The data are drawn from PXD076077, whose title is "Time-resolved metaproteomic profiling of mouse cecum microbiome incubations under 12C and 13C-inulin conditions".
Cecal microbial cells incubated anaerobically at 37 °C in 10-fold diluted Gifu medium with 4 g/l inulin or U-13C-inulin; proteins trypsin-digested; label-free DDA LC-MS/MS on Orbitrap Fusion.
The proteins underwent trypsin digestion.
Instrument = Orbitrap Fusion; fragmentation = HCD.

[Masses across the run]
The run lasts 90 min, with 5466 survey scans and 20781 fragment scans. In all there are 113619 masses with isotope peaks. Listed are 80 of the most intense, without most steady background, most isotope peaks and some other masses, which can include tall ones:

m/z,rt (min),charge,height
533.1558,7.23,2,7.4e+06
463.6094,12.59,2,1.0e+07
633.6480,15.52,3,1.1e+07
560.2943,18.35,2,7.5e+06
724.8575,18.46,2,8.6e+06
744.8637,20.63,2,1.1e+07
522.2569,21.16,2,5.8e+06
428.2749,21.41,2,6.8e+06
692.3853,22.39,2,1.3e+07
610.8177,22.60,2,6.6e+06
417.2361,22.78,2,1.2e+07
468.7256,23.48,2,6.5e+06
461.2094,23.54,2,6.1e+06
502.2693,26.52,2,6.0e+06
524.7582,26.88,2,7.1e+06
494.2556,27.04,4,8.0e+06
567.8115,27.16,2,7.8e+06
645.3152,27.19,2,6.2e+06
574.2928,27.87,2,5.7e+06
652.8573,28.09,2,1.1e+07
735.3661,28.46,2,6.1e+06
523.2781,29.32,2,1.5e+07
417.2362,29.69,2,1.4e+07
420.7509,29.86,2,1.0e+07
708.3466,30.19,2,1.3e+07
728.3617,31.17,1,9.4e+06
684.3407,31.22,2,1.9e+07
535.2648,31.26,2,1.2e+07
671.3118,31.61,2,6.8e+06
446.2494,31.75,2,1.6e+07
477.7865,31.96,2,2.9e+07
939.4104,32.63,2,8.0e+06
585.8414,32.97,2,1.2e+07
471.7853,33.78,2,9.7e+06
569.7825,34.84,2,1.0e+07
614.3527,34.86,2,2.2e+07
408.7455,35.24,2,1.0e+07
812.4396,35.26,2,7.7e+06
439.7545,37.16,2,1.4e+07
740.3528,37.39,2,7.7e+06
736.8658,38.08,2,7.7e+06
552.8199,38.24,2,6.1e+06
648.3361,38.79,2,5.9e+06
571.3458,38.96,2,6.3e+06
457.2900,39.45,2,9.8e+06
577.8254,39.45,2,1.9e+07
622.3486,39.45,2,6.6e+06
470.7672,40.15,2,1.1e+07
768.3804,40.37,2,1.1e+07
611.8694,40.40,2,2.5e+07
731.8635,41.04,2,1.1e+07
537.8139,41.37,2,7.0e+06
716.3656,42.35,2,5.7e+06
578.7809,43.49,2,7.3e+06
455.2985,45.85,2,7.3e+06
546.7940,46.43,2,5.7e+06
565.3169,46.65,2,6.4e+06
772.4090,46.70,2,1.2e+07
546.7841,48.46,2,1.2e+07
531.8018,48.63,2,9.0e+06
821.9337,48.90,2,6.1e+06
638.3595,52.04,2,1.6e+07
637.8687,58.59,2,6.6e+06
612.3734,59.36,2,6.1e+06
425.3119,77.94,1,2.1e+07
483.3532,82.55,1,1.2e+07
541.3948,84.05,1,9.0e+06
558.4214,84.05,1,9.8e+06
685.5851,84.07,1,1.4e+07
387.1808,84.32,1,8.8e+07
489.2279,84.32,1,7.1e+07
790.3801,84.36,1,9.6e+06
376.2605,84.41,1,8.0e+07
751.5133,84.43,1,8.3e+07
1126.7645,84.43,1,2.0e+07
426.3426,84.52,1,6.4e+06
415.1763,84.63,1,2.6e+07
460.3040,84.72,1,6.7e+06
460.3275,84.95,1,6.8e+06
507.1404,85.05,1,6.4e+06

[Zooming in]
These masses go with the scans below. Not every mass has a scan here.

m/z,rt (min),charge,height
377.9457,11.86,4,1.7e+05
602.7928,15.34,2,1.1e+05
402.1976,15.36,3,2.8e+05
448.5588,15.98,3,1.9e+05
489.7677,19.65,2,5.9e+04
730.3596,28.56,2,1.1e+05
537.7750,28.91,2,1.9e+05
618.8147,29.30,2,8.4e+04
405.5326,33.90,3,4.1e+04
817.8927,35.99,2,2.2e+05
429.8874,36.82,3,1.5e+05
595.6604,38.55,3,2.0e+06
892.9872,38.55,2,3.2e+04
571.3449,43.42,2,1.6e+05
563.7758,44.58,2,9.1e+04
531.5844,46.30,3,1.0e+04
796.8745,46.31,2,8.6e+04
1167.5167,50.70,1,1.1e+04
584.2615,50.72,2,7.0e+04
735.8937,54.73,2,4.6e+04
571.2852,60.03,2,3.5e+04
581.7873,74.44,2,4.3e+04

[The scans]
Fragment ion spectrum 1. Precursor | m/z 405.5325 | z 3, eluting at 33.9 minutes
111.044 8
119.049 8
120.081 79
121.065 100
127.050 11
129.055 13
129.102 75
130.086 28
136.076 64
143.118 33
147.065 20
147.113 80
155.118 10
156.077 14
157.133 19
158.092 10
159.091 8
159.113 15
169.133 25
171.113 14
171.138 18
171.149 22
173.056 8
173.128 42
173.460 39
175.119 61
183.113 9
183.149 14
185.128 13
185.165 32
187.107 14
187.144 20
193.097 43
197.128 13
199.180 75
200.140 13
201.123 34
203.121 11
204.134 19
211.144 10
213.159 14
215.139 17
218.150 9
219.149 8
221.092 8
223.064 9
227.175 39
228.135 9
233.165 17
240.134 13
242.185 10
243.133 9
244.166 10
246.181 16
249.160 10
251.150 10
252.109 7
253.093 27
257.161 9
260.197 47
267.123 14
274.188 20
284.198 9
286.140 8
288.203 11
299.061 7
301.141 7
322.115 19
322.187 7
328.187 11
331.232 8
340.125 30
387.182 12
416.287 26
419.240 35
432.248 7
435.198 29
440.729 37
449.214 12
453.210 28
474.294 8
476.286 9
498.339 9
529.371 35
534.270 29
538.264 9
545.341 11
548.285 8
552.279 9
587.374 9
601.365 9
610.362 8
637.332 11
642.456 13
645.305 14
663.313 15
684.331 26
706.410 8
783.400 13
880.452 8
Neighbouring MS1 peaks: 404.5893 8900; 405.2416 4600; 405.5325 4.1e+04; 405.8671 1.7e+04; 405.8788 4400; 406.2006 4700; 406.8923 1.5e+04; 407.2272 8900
Proposed sequence: DHSLVEEMVR [0.99]
Peak assignments: 127.050 b2++ | 158.092 y1-NH3 | 175.119 y1 | 253.093 b2 | 257.161 y2-NH3 | 274.188 y2 | 322.115 b3-H2O | 340.125 b3 | 435.198 b4-H2O | 453.210 b4 | 534.270 y4 | 552.279 b5 | 645.305 y5-H2O | 663.313 y5

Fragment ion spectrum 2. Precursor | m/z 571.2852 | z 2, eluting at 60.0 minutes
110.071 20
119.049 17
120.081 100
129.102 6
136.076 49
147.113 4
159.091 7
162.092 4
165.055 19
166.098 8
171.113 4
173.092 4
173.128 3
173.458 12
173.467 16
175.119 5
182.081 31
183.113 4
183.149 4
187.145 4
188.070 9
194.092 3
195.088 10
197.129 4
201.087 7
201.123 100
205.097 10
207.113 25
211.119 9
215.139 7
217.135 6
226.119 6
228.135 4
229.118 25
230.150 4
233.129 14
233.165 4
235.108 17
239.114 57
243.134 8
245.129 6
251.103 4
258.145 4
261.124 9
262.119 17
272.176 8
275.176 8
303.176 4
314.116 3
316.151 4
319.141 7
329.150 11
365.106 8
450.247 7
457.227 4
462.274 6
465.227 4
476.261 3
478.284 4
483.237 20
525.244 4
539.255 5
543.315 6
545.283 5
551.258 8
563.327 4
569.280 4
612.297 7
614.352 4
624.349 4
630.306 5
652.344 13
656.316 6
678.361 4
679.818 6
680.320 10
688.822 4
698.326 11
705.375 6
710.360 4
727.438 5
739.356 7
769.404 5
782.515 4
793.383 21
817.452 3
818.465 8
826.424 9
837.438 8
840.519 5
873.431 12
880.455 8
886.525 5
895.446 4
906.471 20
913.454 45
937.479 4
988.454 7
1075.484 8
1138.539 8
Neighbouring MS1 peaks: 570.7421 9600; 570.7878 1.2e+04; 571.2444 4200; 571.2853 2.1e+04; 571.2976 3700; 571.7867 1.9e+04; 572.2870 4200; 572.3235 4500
Proposed sequence: DISGLSHGIGW [0.99]
Peak assignments: 110.071 immonium H | 159.091 immonium W | 201.123 a2 | 205.097 y1 | 228.135 int GIG | 229.118 b2 | 258.145 int ISG | 262.119 y2 | 316.151 b3 | 457.227 y9++ | 569.280 y5 | 656.316 y6 | 769.404 y7 | 826.424 y8 | 880.455 b9 | 895.446 y9-H2O | 913.454 y9 | 937.479 b10

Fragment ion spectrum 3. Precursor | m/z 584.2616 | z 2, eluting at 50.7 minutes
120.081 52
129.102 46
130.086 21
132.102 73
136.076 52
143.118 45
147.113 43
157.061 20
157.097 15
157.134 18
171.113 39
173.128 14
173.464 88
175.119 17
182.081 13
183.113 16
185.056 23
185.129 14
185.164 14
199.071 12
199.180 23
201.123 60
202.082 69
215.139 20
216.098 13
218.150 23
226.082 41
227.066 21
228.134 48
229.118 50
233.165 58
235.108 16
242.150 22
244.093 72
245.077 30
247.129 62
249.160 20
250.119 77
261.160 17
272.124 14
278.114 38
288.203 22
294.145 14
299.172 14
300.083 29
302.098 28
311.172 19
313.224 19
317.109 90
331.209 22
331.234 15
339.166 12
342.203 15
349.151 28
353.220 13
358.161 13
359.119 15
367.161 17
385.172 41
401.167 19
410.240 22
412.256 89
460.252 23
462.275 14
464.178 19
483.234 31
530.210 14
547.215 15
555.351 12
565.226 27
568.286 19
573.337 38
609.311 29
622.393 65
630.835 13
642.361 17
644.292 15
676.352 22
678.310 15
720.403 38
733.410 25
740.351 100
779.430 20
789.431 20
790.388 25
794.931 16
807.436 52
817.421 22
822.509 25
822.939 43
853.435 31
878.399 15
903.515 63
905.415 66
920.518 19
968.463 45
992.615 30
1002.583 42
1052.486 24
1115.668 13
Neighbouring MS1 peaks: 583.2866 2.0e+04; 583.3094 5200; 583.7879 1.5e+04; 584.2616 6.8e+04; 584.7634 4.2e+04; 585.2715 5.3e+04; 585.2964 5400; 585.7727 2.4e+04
Proposed sequence: NYADTLNEDL [0.95]
Peak assignments: 132.102 y1 | 136.076 immonium Y | 229.118 y2-H2O | 247.129 y2 | 250.119 a2 | 278.114 b2 | 349.151 b3 | 358.161 y3-H2O | 464.178 b4 | 547.215 b5-H2O | 565.226 b5 | 678.310 b6

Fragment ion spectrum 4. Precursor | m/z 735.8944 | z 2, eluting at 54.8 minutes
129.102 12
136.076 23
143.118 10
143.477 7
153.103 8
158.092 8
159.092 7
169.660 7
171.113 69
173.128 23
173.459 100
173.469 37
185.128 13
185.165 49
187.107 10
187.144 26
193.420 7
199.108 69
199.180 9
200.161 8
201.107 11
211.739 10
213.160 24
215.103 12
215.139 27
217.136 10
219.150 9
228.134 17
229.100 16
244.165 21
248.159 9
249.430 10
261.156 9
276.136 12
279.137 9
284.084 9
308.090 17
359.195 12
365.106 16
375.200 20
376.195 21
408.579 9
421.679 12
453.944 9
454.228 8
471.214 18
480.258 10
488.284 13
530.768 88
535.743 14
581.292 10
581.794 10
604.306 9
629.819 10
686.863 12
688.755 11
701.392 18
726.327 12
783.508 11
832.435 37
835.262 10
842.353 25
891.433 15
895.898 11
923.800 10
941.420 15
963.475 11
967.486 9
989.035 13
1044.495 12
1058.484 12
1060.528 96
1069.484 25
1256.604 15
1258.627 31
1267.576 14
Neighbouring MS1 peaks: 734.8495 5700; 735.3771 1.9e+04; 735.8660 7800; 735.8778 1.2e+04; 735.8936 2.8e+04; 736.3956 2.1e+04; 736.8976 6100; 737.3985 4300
Proposed sequence: VLPTPMMNVINGGK [0.99]
Peak assignments: 129.102 y1-H2O | 185.165 a2 | 187.107 y2-NH3 | 213.160 b2 | 261.156 y3 | 375.200 y4 | 488.284 y5 | 530.768 y10++ | 581.292 y11++ | 581.794 y11++ isotope | 629.819 y12++ | 701.392 y7 | 832.435 y8 | 963.475 y9 | 1060.528 y10 | 1258.627 y12

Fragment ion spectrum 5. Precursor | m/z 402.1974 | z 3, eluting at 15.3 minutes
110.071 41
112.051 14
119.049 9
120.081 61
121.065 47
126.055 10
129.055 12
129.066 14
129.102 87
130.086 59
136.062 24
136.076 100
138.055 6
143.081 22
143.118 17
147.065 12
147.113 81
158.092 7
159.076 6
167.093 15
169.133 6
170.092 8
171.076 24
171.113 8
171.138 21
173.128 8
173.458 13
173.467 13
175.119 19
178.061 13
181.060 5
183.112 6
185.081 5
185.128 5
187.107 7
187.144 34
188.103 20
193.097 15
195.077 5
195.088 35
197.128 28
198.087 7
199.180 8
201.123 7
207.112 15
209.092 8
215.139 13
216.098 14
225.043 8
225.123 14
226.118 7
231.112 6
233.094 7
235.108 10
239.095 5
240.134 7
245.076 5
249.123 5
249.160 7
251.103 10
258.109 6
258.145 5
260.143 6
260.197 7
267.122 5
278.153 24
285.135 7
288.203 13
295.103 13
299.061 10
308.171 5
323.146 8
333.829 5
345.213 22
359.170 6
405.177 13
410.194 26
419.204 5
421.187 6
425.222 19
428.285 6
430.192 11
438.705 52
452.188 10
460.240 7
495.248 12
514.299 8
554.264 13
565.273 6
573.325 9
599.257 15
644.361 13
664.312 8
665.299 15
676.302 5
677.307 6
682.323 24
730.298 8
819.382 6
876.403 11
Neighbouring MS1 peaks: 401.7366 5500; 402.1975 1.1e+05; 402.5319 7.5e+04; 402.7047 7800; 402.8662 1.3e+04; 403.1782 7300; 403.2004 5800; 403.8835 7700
Proposed sequence: NTLGHQEFMK [0.99]
Peak assignments: 110.071 immonium H | 120.081 immonium F | 129.102 y1-H2O | 130.086 y1-NH3 | 147.113 y1 | 188.103 a2 | 198.087 b2-H2O | 216.098 b2 | 260.143 y2-H2O | 278.153 y2 | 308.171 int LGH | 323.146 int GHQ | 405.177 int QEF | 410.194 y6++ | 425.222 y3 | 430.192 y7-NH3++ | 438.705 y7++ | 452.188 int GHQE | 495.248 y8++ | 554.264 y4 | 664.312 y5-H2O | 665.299 y5-NH3 | 682.323 y5 | 819.382 y6 | 876.403 y7

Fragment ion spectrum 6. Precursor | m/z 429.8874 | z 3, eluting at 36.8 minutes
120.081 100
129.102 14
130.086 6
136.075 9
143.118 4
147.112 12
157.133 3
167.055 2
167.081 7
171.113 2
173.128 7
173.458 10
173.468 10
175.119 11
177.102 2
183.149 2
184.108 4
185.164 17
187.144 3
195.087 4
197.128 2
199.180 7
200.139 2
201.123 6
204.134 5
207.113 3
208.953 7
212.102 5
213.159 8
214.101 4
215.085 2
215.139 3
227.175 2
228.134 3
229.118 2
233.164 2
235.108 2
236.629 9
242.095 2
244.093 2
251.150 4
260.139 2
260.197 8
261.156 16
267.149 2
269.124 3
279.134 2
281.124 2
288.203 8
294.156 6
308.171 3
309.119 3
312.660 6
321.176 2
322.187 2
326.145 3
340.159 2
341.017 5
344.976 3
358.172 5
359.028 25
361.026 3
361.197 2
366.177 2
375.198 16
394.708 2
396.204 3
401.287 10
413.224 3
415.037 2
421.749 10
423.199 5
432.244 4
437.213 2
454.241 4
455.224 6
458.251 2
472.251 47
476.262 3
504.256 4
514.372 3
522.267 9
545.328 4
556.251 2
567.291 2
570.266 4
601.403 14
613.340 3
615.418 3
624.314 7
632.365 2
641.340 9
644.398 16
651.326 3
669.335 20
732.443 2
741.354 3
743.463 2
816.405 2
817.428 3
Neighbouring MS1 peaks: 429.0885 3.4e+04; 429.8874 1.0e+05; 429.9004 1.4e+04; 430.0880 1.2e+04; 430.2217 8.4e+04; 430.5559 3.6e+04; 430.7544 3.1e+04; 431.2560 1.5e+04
Proposed sequence: VGHLDFFPNGGK [0.99]
Peak assignments: 120.081 immonium F | 129.102 a2 | 130.086 y1-NH3 | 147.112 y1 | 184.108 int PN-CO | 195.087 int GH | 201.123 int LD-CO | 204.134 y2 | 212.102 int PN | 229.118 int LD | 236.629 y5++ | 251.150 int HL | 261.156 y3 | 269.124 int PNG | 294.156 b3 | 308.171 int GHL | 326.145 int PNGG | 358.172 y4-NH3 | 366.177 int HLD | 375.198 y4 | 423.199 int GHLD | 455.224 y5-NH3 | 472.251 y5 | 504.256 b5-H2O | 522.267 b5 | 641.340 a6 | 651.326 b6-H2O | 669.335 b6 | 816.405 b7

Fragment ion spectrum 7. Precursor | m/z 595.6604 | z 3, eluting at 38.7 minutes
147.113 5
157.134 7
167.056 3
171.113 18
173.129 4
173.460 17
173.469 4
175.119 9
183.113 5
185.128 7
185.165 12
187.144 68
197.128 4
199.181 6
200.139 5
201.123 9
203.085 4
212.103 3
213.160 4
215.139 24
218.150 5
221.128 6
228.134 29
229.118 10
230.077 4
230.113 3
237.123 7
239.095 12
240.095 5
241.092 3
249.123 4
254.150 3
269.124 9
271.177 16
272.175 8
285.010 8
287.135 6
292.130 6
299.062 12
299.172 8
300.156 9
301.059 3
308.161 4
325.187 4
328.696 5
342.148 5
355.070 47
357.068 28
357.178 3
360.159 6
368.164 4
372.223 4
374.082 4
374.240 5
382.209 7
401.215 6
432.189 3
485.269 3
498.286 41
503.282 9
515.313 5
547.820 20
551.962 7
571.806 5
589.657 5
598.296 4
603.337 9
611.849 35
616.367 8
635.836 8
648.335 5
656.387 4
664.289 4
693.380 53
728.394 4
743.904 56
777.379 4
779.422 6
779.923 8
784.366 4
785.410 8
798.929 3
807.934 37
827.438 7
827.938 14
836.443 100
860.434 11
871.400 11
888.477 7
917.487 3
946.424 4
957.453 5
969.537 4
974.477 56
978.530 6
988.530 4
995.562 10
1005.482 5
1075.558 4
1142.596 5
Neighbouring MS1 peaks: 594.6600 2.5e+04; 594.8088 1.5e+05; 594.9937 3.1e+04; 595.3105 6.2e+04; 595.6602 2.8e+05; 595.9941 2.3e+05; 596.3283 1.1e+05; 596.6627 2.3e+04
Proposed sequence: IGGATYQVPIEVRPER [0.99]
Peak assignments: 171.113 b2 | 175.119 y1 | 197.128 int VP | 200.139 a3 | 201.123 int EV-CO | 212.103 int GAT-H2O | 228.134 b3 | 229.118 int EV | 230.113 int GAT | 271.177 a4 | 287.135 y2-NH3 | 292.130 int YQ | 299.172 b4 | 325.187 int QVP | 328.696 y5++ | 382.209 b5-H2O | 401.215 y3 | 498.286 y8++ | 547.820 y9++ | 589.657 parent-H2O+++ | 603.337 y10-NH3++ | 611.849 y10++ | 656.387 y5 | 693.380 y11++ | 743.904 y12++ | 779.422 y13++ | 779.923 y13++ isotope | 798.929 y14-H2O++ | 807.934 y14++ | 827.438 y15-H2O++ | 827.938 y15-NH3++ | 836.443 y15++ | 978.530 y8-NH3 | 995.562 y8

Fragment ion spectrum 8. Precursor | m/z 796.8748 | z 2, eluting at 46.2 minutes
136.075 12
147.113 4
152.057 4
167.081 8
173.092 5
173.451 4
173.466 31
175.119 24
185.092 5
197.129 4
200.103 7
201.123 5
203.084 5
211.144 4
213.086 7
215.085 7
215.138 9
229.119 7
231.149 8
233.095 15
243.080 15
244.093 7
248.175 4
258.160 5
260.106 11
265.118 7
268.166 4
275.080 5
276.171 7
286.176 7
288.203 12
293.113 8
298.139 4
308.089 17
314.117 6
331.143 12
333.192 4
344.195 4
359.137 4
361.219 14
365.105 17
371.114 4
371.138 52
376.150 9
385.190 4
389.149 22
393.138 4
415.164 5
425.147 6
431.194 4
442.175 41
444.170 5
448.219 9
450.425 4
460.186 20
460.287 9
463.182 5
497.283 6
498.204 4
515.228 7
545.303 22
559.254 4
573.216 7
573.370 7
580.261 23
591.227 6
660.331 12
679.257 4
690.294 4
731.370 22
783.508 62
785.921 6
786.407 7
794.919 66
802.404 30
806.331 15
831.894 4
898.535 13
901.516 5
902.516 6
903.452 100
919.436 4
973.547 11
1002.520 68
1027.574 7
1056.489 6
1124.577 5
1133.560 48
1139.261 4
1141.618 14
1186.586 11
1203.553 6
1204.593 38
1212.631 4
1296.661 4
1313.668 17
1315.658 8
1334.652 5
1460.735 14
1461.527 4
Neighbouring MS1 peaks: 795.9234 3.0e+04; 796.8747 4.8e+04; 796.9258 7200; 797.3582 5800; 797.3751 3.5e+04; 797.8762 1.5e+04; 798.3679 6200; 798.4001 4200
Proposed sequence: EMQAMVTAADQELR [0.99]
Peak assignments: 173.092 int TA | 175.119 y1 | 200.103 int QA | 201.123 int VT | 203.084 int AM | 233.095 a2 | 243.080 b2-H2O | 244.093 int DQ | 260.106 int MQ | 288.203 y2 | 331.143 int MQA | 371.138 b3-H2O | 389.149 b3 | 442.175 b4-H2O | 444.170 int ADQE | 460.186 b4 | 545.303 y4 | 573.216 b5-H2O | 591.227 b5 | 660.331 y5 | 690.294 b6 | 731.370 y6 | 802.404 y7 | 903.452 y8 | 1002.520 y9 | 1133.560 y10 | 1186.586 y11-H2O | 1204.593 y11

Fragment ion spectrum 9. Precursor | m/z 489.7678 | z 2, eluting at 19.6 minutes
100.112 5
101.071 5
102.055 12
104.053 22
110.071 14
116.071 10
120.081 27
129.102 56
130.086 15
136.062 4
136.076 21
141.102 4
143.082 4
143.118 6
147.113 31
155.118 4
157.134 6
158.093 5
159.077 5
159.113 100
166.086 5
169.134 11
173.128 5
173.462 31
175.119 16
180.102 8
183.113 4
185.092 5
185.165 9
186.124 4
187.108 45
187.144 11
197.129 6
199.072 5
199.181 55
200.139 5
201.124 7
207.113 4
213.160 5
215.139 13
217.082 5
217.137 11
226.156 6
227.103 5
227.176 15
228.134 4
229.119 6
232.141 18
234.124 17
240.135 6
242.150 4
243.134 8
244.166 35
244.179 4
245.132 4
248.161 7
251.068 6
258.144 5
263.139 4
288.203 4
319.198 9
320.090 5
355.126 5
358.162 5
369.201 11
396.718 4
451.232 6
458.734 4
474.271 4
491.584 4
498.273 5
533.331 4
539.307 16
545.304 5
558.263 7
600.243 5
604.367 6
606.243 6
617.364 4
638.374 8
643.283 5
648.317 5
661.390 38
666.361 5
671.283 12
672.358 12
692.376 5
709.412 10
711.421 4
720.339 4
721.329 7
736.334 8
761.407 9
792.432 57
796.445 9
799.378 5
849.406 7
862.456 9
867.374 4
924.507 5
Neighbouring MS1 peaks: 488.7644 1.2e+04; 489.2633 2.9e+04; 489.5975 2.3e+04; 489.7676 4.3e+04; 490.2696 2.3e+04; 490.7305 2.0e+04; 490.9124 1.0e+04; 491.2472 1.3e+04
Proposed sequence: SVMGATLATK [0.99]
Peak assignments: 104.053 immonium M | 129.102 y1-H2O | 130.086 y1-NH3 | 147.113 y1 | 159.113 a2 | 187.108 b2 | 248.161 y2 | 319.198 y3 | 396.718 y8++ | 533.331 y5 | 604.367 y6 | 661.390 y7 | 792.432 y8

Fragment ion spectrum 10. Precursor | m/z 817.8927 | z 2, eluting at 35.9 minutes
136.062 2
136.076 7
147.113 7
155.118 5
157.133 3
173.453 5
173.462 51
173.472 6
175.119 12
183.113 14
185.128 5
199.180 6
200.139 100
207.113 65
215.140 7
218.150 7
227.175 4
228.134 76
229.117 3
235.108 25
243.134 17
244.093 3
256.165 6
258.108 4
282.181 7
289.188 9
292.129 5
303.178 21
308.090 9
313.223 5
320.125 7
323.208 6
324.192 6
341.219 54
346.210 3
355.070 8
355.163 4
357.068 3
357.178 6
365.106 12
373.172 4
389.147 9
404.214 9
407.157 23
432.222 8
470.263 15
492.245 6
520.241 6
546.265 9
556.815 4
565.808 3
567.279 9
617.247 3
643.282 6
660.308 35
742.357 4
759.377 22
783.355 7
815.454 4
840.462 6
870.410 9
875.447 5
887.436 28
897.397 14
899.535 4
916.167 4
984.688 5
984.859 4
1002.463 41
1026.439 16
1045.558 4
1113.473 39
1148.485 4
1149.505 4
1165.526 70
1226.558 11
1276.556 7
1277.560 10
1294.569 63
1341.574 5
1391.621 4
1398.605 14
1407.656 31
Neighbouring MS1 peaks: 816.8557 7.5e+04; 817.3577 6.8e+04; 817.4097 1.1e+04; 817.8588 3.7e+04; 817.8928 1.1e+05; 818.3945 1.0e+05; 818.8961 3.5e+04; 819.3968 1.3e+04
Proposed sequence: NLLEYDQVNNEQR [0.99]
Peak assignments: 136.076 immonium Y | 175.119 y1 | 199.180 int LL-CO | 200.139 a2 | 215.140 int LE-CO | 227.175 int LL | 228.134 b2 | 243.134 int LE | 244.093 int DQ | 258.108 int EQ | 303.178 y2 | 313.223 a3 | 323.208 b3-H2O | 324.192 b3-NH3 | 341.219 b3 | 407.157 int YDQ | 432.222 y3 | 470.263 b4 | 546.265 y4 | 643.282 y5-NH3 | 660.308 y5 | 742.357 y6-NH3 | 759.377 y6 | 870.410 y7-NH3 | 887.436 y7 | 1002.463 y8 | 1165.526 y9 | 1276.556 y10-H2O | 1277.560 y10-H2O isotope | 1294.569 y10 | 1407.656 y11

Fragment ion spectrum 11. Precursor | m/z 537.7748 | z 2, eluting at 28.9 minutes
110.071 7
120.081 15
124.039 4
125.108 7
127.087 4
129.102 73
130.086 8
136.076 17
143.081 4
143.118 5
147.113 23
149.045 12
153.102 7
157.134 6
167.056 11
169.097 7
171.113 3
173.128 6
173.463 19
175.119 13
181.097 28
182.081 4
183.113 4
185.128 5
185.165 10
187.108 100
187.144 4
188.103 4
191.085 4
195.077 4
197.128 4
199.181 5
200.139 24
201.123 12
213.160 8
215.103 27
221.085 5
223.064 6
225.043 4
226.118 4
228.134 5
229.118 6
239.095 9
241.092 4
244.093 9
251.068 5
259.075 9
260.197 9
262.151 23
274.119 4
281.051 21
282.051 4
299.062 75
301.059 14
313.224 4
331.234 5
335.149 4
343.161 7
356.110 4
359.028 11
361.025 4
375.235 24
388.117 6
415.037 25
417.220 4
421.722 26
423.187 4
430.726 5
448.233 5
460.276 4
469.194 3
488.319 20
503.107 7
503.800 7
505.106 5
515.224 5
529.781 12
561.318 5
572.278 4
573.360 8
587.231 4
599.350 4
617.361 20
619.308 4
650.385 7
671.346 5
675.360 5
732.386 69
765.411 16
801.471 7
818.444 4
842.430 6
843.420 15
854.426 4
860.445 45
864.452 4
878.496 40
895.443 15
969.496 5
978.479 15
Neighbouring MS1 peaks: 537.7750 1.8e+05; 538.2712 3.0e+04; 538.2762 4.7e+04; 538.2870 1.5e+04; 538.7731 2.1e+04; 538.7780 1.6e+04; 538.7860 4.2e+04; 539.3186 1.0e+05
Proposed sequence: DVQDEIISR [0.99]
Peak assignments: 175.119 y1 | 187.108 a2 | 215.103 b2 | 262.151 y2 | 343.161 b3 | 375.235 y3 | 421.722 y7-H2O++ | 430.726 y7++ | 488.319 y4 | 587.231 b5 | 599.350 y5-H2O | 617.361 y5 | 732.386 y6 | 842.430 y7-H2O | 843.420 y7-NH3 | 860.445 y7

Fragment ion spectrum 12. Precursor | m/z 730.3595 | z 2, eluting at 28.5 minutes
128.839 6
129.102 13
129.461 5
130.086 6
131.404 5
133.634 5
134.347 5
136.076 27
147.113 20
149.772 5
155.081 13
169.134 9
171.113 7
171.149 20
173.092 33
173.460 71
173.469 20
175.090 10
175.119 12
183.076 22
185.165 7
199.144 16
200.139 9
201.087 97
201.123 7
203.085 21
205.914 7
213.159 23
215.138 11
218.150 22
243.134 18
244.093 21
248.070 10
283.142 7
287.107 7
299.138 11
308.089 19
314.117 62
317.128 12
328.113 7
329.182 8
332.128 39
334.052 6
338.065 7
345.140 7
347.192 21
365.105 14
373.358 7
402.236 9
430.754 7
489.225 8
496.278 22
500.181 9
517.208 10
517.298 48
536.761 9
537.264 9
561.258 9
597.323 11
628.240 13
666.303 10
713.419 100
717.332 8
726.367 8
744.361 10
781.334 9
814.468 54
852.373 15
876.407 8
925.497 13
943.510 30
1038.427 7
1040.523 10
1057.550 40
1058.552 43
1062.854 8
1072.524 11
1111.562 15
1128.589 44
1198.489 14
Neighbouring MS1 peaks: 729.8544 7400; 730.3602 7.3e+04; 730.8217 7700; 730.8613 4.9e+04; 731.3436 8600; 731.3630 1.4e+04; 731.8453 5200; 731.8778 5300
Proposed sequence: EAMANETPVGLEAK [0.99]
Peak assignments: 129.102 y1-H2O | 130.086 y1-NH3 | 147.113 y1 | 171.113 int GL | 173.092 a2 | 175.090 int AM-CO | 183.076 b2-H2O | 200.139 y2-H2O | 201.087 b2 | 201.123 y2-NH3 | 203.085 int AM | 215.138 int LE-CO | 218.150 y2 | 243.134 int LE | 244.093 int NE | 314.117 b3-H2O | 317.128 int MAN | 329.182 y3-H2O | 332.128 b3 | 345.140 int NET | 347.192 y3 | 496.278 int PVGLE | 500.181 b5-NH3 | 517.208 b5 | 517.298 y5 | 628.240 b6-H2O | 713.419 y7 | 814.468 y8 | 925.497 y9-H2O | 943.510 y9 | 1040.523 y10-NH3 | 1057.550 y10 | 1058.552 y10 isotope | 1111.562 y11-NH3 | 1128.589 y11

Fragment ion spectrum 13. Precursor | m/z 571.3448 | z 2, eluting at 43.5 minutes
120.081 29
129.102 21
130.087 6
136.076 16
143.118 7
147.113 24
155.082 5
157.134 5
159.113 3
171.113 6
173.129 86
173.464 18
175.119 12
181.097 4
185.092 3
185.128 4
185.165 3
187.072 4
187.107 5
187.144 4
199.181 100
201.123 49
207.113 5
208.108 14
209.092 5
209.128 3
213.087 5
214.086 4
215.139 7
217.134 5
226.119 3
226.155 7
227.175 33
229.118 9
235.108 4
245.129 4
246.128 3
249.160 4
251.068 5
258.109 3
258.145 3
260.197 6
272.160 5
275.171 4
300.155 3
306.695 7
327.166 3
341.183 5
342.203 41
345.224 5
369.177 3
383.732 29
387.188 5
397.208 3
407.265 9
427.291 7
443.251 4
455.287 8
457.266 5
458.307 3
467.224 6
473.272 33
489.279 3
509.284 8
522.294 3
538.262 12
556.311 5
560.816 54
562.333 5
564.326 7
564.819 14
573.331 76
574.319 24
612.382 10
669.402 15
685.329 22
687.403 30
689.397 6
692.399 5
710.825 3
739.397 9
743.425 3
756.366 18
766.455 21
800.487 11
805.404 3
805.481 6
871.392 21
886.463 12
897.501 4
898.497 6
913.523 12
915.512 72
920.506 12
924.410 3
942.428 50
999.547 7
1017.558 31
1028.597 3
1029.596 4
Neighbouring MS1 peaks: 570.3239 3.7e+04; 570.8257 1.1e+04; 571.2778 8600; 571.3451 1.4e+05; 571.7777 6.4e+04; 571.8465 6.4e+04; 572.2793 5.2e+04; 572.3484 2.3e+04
Proposed sequence: LIDIITPTQK [0.99]
Peak assignments: 129.102 y1-H2O | 130.087 y1-NH3 | 147.113 y1 | 199.181 a2 | 227.175 b2 | 258.145 y2-NH3 | 275.171 y2 | 300.155 int TPT | 327.166 int PTQ | 342.203 b3 | 427.291 a4 | 443.251 int DIIT | 455.287 b4 | 473.272 y4 | 556.311 y5-H2O | 574.319 y5 | 687.403 y6 | 800.487 y7 | 897.501 y8-H2O | 915.512 y8 | 1028.597 y9

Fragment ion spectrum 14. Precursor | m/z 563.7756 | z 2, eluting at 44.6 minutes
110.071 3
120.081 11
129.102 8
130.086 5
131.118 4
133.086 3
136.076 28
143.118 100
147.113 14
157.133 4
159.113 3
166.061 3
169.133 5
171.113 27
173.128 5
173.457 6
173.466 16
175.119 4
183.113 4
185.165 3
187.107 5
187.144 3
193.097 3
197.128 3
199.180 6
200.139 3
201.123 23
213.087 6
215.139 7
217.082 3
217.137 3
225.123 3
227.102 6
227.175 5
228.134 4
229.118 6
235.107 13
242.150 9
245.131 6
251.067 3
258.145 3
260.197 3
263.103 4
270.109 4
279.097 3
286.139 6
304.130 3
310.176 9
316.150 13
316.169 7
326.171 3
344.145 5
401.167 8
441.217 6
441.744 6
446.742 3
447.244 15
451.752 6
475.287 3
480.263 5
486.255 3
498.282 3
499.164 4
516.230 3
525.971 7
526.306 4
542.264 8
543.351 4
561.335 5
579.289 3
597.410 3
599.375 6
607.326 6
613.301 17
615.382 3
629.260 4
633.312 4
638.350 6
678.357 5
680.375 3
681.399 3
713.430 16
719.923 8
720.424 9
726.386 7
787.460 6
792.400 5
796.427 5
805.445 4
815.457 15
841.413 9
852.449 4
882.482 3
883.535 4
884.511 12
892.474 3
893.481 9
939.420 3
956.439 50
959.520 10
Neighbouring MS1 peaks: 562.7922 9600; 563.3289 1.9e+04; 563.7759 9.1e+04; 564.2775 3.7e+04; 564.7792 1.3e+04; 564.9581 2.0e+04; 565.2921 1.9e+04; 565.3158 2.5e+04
Proposed sequence: GIDDIATMYK [0.99]
Peak assignments: 129.102 y1-H2O | 130.086 y1-NH3 | 136.076 immonium Y | 143.118 a2 | 147.113 y1 | 171.113 b2 | 258.145 a3 | 286.139 b3 | 304.130 int ATM | 310.176 y2 | 344.145 int IDD | 401.167 b4 | 441.217 y3 | 542.264 y4 | 613.301 y5 | 726.386 y6 | 841.413 y7 | 939.420 y8-NH3 | 956.439 y8

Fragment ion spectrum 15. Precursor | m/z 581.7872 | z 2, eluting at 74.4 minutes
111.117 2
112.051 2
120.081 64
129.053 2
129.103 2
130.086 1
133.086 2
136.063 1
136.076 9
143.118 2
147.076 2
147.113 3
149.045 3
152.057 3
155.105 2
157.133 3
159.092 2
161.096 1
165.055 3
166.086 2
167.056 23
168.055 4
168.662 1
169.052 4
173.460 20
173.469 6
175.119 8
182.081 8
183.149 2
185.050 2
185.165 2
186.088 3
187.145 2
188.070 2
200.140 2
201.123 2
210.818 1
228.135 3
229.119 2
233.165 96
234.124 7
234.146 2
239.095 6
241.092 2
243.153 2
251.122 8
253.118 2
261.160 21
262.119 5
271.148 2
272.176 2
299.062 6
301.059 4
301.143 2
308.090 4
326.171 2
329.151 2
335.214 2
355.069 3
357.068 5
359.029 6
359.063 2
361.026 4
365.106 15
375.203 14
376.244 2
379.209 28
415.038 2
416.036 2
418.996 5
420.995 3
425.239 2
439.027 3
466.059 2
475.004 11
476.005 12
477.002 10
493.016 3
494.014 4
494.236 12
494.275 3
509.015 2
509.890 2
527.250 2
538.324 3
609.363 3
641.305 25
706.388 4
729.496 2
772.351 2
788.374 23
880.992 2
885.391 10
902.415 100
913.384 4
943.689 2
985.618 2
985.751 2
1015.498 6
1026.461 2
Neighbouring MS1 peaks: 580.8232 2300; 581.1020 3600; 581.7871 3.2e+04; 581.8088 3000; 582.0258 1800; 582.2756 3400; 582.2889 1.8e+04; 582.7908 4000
Proposed sequence: FINFFDGFR [0.50]; or FLNFFDGFR [0.50]
Peak assignments, assuming the first: 120.081 immonium F | 175.119 y1 | 200.140 int IN-CO | 228.135 int IN | 233.165 a2 | 234.124 int NF-CO | 243.153 b2-H2O | 261.160 b2 | 262.119 int NF | 375.203 b3 | 379.209 y3 | 494.236 y4 | 641.305 y5 | 788.374 y6 | 885.391 y7-NH3 | 902.415 y7 | 1015.498 y8

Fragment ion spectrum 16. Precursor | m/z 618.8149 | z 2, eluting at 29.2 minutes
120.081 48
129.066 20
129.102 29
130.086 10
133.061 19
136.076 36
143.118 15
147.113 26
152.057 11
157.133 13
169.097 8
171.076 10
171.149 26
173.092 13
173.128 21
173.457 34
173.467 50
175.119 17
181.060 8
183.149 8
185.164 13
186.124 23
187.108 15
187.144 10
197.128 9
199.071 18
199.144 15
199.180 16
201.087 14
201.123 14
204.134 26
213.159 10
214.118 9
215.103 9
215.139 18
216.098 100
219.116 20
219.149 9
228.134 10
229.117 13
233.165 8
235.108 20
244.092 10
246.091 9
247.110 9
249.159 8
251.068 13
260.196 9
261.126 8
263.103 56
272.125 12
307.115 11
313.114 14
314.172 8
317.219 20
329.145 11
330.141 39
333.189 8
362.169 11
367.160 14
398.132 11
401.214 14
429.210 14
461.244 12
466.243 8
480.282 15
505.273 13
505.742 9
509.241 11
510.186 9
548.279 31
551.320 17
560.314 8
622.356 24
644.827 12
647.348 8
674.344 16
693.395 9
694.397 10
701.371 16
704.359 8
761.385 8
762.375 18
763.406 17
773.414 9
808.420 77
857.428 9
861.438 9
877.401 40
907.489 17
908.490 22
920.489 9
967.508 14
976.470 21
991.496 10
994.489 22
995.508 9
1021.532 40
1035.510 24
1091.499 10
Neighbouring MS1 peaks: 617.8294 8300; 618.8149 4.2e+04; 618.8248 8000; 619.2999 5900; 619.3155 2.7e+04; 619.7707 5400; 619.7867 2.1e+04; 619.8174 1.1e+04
Proposed sequence: TNNVDAAAYLGK [0.99]
Peak assignments: 129.102 y1-H2O | 130.086 y1-NH3 | 136.076 immonium Y | 147.113 y1 | 186.124 y2-H2O | 187.108 y2-NH3 | 199.071 b2-NH3 | 204.134 y2 | 214.118 int AAA | 216.098 b2 | 313.114 b3-NH3 | 317.219 y3 | 329.145 int NVD | 330.141 b3 | 401.214 a4 | 429.210 b4 | 480.282 y4 | 551.320 y5 | 622.356 y6 | 693.395 y7 | 808.420 y8 | 907.489 y9 | 1021.532 y10

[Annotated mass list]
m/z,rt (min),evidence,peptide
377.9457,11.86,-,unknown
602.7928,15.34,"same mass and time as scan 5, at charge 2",NTLGHQEFMK
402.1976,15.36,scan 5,NTLGHQEFMK
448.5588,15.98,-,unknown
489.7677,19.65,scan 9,SVMGATLATK
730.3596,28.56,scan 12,EAMANETPVGLEAK
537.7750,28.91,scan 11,DVQDEIISR
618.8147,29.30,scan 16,TNNVDAAAYLGK
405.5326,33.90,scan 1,DHSLVEEMVR
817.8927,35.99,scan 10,NLLEYDQVNNEQR
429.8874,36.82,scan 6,VGHLDFFPNGGK
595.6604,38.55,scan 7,IGGATYQVPIEVRPER
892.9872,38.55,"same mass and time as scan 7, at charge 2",IGGATYQVPIEVRPER
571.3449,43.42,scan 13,LIDIITPTQK
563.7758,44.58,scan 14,GIDDIATMYK
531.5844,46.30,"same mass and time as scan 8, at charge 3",EMQAMVTAADQELR
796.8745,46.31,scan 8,EMQAMVTAADQELR
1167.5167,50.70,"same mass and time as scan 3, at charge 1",NYADTLNEDL
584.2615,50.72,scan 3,NYADTLNEDL
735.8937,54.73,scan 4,VLPTPMMNVINGGK
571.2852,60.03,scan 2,DISGLSHGIGW
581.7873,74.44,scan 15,FINFFDGFR (I or L uncertain)